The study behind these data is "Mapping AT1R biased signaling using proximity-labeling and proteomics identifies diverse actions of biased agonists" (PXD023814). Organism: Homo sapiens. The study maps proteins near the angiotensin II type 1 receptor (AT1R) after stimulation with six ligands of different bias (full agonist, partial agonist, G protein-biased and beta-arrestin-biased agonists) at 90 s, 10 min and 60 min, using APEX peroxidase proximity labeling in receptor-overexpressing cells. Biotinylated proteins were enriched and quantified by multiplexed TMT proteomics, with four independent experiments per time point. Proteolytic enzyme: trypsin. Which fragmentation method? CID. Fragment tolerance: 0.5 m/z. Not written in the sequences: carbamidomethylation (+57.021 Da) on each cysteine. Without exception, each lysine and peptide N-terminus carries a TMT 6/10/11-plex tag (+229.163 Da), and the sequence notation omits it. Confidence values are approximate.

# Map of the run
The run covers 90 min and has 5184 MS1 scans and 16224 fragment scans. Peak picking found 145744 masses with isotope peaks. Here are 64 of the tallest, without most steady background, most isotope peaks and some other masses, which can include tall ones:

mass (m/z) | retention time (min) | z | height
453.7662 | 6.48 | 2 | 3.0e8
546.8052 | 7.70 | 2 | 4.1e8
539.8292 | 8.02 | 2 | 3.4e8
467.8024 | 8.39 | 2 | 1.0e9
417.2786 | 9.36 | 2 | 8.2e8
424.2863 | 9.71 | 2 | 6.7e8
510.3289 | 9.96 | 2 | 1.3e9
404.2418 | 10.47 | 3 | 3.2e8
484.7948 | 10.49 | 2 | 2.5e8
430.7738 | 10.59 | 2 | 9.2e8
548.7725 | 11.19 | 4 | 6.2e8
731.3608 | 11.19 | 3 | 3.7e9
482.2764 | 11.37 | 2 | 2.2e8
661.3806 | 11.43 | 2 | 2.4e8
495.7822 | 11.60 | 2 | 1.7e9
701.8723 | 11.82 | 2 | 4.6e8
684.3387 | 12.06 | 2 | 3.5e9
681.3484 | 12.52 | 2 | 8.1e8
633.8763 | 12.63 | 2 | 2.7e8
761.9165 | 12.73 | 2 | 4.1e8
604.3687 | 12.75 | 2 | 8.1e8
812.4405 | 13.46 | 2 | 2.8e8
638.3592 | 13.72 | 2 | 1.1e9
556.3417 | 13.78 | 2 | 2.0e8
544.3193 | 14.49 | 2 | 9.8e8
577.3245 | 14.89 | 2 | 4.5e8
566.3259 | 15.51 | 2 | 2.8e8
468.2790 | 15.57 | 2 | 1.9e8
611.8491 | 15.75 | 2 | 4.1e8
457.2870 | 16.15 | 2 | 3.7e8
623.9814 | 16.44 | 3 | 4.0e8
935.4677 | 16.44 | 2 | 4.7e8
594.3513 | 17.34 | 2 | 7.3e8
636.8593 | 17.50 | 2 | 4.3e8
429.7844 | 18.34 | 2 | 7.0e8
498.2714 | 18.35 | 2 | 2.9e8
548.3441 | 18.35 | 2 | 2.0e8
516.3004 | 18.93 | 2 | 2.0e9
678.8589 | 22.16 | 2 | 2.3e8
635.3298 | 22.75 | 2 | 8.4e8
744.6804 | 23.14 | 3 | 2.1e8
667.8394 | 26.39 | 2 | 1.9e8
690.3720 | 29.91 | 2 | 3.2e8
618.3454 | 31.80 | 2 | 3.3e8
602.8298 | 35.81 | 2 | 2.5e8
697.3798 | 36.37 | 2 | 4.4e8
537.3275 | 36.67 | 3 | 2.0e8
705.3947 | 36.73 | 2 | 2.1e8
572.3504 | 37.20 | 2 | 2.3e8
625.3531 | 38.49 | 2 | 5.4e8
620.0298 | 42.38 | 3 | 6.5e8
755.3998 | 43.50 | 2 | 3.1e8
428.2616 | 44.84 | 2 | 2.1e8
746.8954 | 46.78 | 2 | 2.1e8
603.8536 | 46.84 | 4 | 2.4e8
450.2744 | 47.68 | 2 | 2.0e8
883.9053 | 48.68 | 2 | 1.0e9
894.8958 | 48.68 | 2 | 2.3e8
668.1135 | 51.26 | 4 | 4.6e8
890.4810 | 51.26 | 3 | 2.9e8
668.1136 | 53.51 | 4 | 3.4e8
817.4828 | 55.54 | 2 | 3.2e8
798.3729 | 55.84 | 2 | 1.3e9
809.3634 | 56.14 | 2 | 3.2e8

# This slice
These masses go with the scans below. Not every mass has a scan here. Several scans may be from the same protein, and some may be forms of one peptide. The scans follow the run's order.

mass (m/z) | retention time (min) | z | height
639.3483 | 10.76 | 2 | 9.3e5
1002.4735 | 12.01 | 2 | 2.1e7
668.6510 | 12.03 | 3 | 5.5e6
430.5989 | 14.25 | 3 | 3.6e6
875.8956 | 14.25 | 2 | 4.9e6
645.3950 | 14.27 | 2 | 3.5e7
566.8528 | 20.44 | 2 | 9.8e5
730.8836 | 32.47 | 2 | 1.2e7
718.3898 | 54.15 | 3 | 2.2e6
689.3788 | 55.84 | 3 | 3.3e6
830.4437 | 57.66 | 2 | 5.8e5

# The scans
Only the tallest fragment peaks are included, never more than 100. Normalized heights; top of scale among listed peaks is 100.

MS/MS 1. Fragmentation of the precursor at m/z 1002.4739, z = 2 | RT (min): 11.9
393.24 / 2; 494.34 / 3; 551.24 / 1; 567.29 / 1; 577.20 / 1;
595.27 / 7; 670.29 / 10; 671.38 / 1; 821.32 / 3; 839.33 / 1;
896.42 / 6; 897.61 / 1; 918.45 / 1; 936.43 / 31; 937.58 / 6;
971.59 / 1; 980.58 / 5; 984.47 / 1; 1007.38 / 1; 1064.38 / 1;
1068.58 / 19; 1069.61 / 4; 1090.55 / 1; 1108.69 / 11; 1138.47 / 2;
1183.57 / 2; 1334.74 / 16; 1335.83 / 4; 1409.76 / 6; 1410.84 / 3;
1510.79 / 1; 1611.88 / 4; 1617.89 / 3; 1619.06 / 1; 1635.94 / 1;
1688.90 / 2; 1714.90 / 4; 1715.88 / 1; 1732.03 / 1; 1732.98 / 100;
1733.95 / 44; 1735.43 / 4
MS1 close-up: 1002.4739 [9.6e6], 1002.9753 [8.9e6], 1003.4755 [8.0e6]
Peak identities:
670.29,y6
896.42,y8 +PE
1068.58,y10 +AT
1409.76,y13 +PED
1611.88,y15 +TT
393.24,b1 +Y
494.34,b2 +T
595.27,b3 +T
821.32,b5 +PE
936.43,b6 +D
1108.69,b8 +AT
1334.74,b10 +PE
1617.89,b13 +PGE
1732.98,b14 +D
980.58,y9-NH3
918.45,b6-H2O
1090.55,b8-H2O
1714.90,b14-H2O
671.38,y6 isotope
897.61,y8 isotope
937.58,b6 isotope
1069.61,y10 isotope
1335.83,b10 isotope
1410.84,y13 isotope
1619.06,b13 isotope
1715.88,b14-H2O isotope
1733.95,b14 isotope
Hits:
1. YTTPEDATPEPGEDPR, probability 0.99
From: Guanine nucleotide-binding protein G(s) subunit alpha isoforms short (GNAS, P63092)

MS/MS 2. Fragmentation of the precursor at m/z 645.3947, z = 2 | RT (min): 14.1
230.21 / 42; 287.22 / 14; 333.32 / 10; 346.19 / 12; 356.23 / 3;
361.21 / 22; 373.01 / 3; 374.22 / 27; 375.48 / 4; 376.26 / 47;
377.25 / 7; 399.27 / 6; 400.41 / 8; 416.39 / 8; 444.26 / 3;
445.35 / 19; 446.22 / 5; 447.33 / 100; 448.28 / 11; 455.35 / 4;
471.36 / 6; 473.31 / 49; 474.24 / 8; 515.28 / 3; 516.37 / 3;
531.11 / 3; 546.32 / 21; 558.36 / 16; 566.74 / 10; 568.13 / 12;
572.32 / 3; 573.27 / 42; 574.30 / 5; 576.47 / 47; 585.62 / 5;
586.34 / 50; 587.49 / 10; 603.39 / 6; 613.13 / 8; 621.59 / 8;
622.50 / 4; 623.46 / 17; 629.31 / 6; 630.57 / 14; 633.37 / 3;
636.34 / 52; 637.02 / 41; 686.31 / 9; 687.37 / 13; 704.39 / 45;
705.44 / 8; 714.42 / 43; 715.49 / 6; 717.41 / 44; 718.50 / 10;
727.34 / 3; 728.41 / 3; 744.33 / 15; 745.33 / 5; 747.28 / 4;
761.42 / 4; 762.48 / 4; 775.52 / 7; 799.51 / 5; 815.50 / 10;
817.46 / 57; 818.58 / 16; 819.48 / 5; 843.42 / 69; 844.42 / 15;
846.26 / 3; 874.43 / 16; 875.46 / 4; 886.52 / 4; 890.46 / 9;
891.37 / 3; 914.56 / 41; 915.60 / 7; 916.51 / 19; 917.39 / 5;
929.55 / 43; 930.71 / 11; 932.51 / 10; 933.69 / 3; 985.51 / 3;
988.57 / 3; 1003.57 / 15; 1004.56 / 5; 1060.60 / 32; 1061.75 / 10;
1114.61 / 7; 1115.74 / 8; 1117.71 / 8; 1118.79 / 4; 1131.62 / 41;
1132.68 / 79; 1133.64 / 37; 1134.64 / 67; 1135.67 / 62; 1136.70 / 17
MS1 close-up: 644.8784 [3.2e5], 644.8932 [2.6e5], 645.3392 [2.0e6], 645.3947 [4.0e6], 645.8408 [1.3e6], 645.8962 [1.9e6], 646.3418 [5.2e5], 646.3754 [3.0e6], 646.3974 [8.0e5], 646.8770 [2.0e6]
Peak identities:
376.26,y1 +K
447.33,y2 +A
576.47,y3 +E
704.39,y4 +Q
817.46,y5 +L
916.51,y6 +V
1003.57,y7 +S
287.22,b1 +G
374.22,b2 +S
473.31,b3 +V
586.34,b4 +L
714.42,b5 +Q
843.42,b6 +E
914.56,b7 +A
687.37,y4-NH3
799.51,y5-H2O
400.41,y5-H2O 2+
985.51,y7-H2O
356.23,b2-H2O
455.35,b3-H2O
346.19,a2
445.35,a3
815.50,a6
886.52,a7
558.36,y3-H2O or a4
636.34,precursor-H2O 2+
377.25,y1 isotope
448.28,y2 isotope
474.24,b3 isotope
587.49,b4 isotope
705.44,y4 isotope
715.49,b5 isotope
818.58,y5 isotope
844.42,b6 isotope
915.60,b7 isotope
917.39,y6 isotope
1004.56,y7 isotope
Hits:
1. GSVLQEAK, probability 0.99
From: Isoform 1 of Scavenger receptor class B member 1 (SCARB1, Q8WTV0-2) (or a close relative)

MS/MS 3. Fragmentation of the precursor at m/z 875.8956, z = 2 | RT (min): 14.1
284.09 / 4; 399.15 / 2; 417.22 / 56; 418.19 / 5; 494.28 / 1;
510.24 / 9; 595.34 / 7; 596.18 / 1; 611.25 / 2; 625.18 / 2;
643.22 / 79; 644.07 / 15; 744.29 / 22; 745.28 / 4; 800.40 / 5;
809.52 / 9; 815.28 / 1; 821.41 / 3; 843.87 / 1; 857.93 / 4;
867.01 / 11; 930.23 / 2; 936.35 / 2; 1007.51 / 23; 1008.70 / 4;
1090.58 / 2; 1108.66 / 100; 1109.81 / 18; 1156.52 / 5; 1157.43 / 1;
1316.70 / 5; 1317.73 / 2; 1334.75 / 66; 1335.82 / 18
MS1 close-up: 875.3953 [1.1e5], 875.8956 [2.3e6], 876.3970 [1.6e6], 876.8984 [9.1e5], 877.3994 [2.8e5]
Against scan 1, this peptide measures about 253.16 Da lighter. Shared peaks include that scan's b2, b3, b5, b6, b8 and b10. Shifted by that mass: that scan's y6 to 417.22 (y4 here), y8 to 643.22 (y6 here), y13 to 1156.52 (y11 here).
Peak identities:
417.22,y4
643.22,y6 +PE
744.29,y7 +T
1156.52,y11
494.28,b2 +YT
595.34,b3 +T
821.41,b5 +PE
936.35,b6 +D
1007.51,b7 +A
1108.66,b8 +T
1334.75,b10 +PE
399.15,y4-H2O
625.18,y6-H2O
1090.58,b8-H2O
1316.70,b10-H2O
867.01,precursor-H2O 2+
418.19,y4 isotope
596.18,b3 isotope
644.07,y6 isotope
745.28,y7 isotope
1008.70,b7 isotope
1109.81,b8 isotope
1157.43,y11 isotope
1317.73,b10-H2O isotope
1335.82,b10 isotope
Hits:
1. YTTPEDATPEPGED, probability 0.99
From: Guanine nucleotide-binding protein G(s) subunit alpha isoforms short (GNAS, P63092)

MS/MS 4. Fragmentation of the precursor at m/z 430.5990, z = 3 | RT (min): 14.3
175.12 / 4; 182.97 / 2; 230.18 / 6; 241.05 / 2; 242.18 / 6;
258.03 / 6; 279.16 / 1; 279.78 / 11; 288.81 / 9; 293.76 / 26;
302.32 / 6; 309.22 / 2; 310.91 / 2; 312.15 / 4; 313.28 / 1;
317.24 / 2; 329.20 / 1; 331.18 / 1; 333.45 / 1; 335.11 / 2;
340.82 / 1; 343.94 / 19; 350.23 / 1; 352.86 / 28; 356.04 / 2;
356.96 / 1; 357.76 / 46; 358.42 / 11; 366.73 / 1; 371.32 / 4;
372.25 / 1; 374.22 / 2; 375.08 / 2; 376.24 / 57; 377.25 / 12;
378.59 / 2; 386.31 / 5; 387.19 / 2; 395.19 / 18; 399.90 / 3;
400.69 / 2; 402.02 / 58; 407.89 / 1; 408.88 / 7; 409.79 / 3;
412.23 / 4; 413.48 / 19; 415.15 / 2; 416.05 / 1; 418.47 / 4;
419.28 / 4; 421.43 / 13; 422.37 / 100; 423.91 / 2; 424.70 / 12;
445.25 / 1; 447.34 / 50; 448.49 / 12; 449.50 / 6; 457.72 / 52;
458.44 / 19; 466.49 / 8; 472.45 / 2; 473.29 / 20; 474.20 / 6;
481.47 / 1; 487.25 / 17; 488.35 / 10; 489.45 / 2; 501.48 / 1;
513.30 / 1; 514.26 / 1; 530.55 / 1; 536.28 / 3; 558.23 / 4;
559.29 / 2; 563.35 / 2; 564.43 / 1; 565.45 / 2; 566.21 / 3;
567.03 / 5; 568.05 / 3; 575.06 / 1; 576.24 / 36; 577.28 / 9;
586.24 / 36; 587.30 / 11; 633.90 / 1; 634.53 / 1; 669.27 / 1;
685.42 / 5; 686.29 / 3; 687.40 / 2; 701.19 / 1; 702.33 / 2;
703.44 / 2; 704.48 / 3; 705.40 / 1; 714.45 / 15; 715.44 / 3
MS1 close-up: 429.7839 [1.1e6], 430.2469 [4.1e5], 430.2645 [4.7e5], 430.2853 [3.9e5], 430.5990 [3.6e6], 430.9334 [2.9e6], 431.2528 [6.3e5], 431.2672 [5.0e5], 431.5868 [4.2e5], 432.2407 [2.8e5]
The same neutral mass as scan 2, at another charge and at about the same time. The peaks in common include scan 2's b3, b4, b5, y1, y2, y3 and y4.
Peak identities:
376.24,y1 +K
447.34,y2 +A
576.24,y3 +E
288.81,y3 2+
704.48,y4 +Q
352.86,y4 2+
473.29,b3 +GSV
586.24,b4 +L
293.76,b4 2+
714.45,b5 +Q
357.76,b5 2+
422.37,b6 2+ +E
457.72,b7 2+ +A
424.70,precursor-H2O 3+
377.25,y1 isotope
448.49,y2 isotope
474.20,b3 isotope
577.28,y3 isotope
587.30,b4 isotope
705.40,y4 isotope
715.44,b5 isotope
Hits:
1. GSVLQEAK, probability 0.99
From: Isoform 1 of Scavenger receptor class B member 1 (SCARB1, Q8WTV0-2) (or a close relative)

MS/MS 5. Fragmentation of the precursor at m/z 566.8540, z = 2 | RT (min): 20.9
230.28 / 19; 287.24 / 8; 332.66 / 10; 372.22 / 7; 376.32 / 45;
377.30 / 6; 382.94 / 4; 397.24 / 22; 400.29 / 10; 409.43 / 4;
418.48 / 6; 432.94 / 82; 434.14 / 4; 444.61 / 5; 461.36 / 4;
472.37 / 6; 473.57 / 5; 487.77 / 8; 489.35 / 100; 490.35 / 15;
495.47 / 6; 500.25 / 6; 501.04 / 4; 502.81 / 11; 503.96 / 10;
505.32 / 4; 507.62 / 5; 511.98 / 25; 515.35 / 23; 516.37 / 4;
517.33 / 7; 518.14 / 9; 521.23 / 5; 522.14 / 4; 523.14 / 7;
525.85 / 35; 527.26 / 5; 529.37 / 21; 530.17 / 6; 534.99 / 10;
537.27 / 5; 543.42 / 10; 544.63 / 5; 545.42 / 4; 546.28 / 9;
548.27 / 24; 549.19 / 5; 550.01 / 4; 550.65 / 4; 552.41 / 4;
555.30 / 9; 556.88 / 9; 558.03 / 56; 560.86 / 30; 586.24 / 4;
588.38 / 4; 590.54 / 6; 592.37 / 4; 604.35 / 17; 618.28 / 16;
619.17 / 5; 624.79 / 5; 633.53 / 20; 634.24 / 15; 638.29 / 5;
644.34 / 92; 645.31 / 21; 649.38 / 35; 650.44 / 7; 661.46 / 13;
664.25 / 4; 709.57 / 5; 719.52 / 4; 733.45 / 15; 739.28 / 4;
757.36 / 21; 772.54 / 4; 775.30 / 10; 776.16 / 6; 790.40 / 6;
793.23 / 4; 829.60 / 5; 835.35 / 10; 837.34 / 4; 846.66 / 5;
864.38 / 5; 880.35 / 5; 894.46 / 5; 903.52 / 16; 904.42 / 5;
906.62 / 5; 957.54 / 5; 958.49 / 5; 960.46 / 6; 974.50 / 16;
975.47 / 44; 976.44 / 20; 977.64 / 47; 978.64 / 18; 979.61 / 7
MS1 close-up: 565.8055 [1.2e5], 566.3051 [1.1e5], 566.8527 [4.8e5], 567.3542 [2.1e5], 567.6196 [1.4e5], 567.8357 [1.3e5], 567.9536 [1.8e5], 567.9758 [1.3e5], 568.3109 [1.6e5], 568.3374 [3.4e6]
Peak identities: none
Hits: none found

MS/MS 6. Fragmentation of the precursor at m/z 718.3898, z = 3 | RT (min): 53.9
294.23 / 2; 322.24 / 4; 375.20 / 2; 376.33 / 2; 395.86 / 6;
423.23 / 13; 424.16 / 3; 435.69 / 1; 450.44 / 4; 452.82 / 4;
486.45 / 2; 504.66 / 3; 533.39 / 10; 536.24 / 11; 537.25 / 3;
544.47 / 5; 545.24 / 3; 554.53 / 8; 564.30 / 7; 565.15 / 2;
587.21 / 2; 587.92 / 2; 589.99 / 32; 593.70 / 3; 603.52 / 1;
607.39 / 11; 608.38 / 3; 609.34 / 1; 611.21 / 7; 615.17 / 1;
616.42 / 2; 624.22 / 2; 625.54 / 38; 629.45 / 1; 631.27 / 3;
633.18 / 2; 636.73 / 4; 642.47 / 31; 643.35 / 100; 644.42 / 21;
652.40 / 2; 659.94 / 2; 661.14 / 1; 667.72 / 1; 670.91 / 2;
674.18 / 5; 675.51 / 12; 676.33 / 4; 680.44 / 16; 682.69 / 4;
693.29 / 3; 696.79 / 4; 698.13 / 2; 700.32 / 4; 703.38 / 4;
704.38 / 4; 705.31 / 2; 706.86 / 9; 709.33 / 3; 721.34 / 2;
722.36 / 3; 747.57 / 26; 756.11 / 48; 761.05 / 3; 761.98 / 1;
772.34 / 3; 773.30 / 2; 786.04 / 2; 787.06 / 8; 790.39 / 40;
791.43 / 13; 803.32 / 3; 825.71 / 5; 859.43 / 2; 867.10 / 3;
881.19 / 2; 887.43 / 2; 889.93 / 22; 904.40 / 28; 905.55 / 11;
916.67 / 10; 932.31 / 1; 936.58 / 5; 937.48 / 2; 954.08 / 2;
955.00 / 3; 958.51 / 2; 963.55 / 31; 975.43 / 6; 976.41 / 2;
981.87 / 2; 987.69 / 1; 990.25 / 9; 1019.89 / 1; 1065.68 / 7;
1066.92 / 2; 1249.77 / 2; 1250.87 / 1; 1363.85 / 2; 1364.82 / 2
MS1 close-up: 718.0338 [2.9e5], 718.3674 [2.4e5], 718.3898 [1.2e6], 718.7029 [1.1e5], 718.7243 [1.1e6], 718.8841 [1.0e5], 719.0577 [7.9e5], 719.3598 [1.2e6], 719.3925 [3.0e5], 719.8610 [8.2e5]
Peak identities:
322.24,y2 +FR
564.30,y4 +NQ
693.29,y5 +E
790.39,y6 +P
395.86,y6 2+
904.40,y7 +N
452.82,y7 2+
975.43,y8 +A
756.11,y13 2+
544.47,b3 +SNL
643.35,b4 +V
936.58,b7 +PPV
1065.68,b8 +E
533.39,b8 2+
589.99,b9 2+ +L
625.54,b10 2+ +A
916.67,b15 2+
990.25,b16 2+ +F
772.34,y6-H2O
536.24,y9-NH3 2+ or y9-H2O 2+
565.15,y4 isotope
644.42,b4 isotope
773.30,y6-H2O isotope
791.43,y6 isotope
905.55,y7 isotope
937.48,b7 isotope
976.41,y8 isotope
Hits:
1. SNLVPPVELANPENQFR, probability 0.99
From: Guanine nucleotide-binding protein G(s) subunit alpha isoforms short (GNAS, P63092)

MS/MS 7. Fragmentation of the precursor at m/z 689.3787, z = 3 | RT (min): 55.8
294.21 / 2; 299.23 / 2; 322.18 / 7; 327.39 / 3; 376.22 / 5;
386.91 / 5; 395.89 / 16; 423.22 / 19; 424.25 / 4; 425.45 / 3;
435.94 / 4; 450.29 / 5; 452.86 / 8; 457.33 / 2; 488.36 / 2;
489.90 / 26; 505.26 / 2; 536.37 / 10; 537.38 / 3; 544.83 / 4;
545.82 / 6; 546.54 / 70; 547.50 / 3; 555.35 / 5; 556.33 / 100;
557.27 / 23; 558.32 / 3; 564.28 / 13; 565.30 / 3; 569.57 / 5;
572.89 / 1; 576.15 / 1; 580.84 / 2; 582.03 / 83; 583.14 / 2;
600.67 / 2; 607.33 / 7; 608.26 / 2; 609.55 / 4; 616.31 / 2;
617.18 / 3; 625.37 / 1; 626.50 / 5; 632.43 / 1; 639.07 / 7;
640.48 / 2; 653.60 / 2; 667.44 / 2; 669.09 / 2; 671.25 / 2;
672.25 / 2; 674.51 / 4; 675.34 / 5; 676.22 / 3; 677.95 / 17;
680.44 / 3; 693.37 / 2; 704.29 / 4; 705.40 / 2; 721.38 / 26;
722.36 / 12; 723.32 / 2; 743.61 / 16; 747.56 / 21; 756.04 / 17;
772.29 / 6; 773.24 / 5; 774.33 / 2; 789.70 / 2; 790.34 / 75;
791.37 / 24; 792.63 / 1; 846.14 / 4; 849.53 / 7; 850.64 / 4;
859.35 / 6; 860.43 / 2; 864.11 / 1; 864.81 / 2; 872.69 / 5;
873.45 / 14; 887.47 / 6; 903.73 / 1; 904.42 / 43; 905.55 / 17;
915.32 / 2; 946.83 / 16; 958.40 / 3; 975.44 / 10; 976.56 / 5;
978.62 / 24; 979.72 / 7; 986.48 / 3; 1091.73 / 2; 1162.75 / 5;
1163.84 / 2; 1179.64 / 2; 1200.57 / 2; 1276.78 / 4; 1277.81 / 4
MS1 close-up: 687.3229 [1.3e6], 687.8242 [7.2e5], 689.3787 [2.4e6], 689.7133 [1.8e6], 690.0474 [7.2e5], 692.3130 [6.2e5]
Relative to scan 6, the neutral mass is about 87.03 Da lighter. The peaks in common include that scan's y2, y4, y6, y6 2+, y7, y7 2+, y8 and y13 2+. Moved by the same mass, divided by the ion's charge: that scan's b3 to 457.33 (b2 here), b4 to 556.33 (b3 here), b7 to 849.53 (b6 here), b8 to 978.62 (b7 here), b8 2+ to 489.90 (b7 2+ here).
Peak identities:
322.18,y2 +FR
450.29,y3 +Q
564.28,y4 +N
790.34,y6 +PE
395.89,y6 2+
904.42,y7 +N
452.86,y7 2+
975.44,y8 +A
488.36,y8 2+
544.83,y9 2+ +L
756.04,y13 2+
457.33,b2 +NL
556.33,b3 +V
849.53,b6 +PPV
978.62,b7 +E
489.90,b7 2+
546.54,b8 2+ +L
1162.75,b9 +A
582.03,b9 2+
1276.78,b10 +N
873.45,b14 2+
946.83,b15 2+ +F
675.34,y5-H2O
958.40,y8-NH3
557.27,b3 isotope
565.30,y4 isotope
791.37,y6 isotope
850.64,b6 isotope
905.55,y7 isotope
976.56,y8 isotope
979.72,b7 isotope
1163.84,b9 isotope
Hits:
1. NLVPPVELANPENQFR, probability 0.99
From: Guanine nucleotide-binding protein G(s) subunit alpha isoforms short (GNAS, P63092)

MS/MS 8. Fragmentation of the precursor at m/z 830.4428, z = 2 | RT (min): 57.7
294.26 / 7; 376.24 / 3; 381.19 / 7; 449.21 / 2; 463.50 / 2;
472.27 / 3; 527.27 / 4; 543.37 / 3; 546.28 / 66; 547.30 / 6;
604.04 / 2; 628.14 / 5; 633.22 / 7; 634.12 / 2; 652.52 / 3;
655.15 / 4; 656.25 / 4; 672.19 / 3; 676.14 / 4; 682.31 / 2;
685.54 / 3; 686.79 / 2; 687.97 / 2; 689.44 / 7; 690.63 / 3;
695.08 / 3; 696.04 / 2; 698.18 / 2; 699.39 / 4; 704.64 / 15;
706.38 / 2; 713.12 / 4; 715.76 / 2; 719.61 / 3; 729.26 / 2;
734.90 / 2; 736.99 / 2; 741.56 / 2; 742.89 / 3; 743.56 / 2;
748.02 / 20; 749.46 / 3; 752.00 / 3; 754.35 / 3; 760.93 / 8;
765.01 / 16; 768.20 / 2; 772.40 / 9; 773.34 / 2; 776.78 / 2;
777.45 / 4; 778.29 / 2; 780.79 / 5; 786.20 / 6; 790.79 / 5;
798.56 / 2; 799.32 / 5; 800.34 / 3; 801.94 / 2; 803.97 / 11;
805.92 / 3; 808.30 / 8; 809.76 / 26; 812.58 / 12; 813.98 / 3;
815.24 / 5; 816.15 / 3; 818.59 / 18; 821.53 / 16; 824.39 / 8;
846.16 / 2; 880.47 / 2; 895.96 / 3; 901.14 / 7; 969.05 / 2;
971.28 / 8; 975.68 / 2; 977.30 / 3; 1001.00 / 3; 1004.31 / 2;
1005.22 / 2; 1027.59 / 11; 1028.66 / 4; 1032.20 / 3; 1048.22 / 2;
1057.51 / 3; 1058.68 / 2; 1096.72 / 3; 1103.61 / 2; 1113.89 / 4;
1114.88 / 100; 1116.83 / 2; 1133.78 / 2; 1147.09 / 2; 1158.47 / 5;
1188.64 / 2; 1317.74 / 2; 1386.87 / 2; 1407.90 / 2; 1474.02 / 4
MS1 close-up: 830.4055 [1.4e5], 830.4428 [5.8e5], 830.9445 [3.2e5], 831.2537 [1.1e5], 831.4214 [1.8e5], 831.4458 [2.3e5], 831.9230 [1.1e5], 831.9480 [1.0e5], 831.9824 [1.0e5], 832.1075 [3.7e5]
Peak identities:
449.21,y4
546.28,y5 +P
633.22,y6 +S
527.27,b3 +SPI
685.54,b5 +TG
799.32,b6 +N
1027.59,b8 +DL
1114.88,b9 +S
1407.90,b12 +PPV
1096.72,b9-H2O
821.53,precursor-H2O 2+
547.30,y5 isotope
634.12,y6 isotope
1028.66,b8 isotope
Hits:
1. SPITGNDLSPPVSF, probability 0.99
From: Glycine--tRNA ligase (GARS1, P41250)

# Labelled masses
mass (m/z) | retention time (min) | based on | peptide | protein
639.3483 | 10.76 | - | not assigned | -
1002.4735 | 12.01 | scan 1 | YTTPEDATPEPGEDPR | GNAS
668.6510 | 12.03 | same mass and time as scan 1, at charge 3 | YTTPEDATPEPGEDPR | GNAS
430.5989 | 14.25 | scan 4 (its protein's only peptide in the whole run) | GSVLQEAK | SCARB1 (or a close relative) (rests on one peptide)
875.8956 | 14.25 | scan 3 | YTTPEDATPEPGED | GNAS
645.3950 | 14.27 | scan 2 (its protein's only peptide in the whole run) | GSVLQEAK | SCARB1 (or a close relative) (rests on one peptide)
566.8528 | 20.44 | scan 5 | not assigned | -
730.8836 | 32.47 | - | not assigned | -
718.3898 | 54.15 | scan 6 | SNLVPPVELANPENQFR | GNAS
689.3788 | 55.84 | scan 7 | NLVPPVELANPENQFR | GNAS
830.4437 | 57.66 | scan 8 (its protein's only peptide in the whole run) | SPITGNDLSPPVSF | GARS1 (rests on one peptide)

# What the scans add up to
- Scans 1, 3, 6 and 7: 4 peptides of Guanine nucleotide-binding protein G(s) subunit alpha isoforms short (GNAS, P63092). These scans cover residues 111-127 and 318-333 of its 394 residues.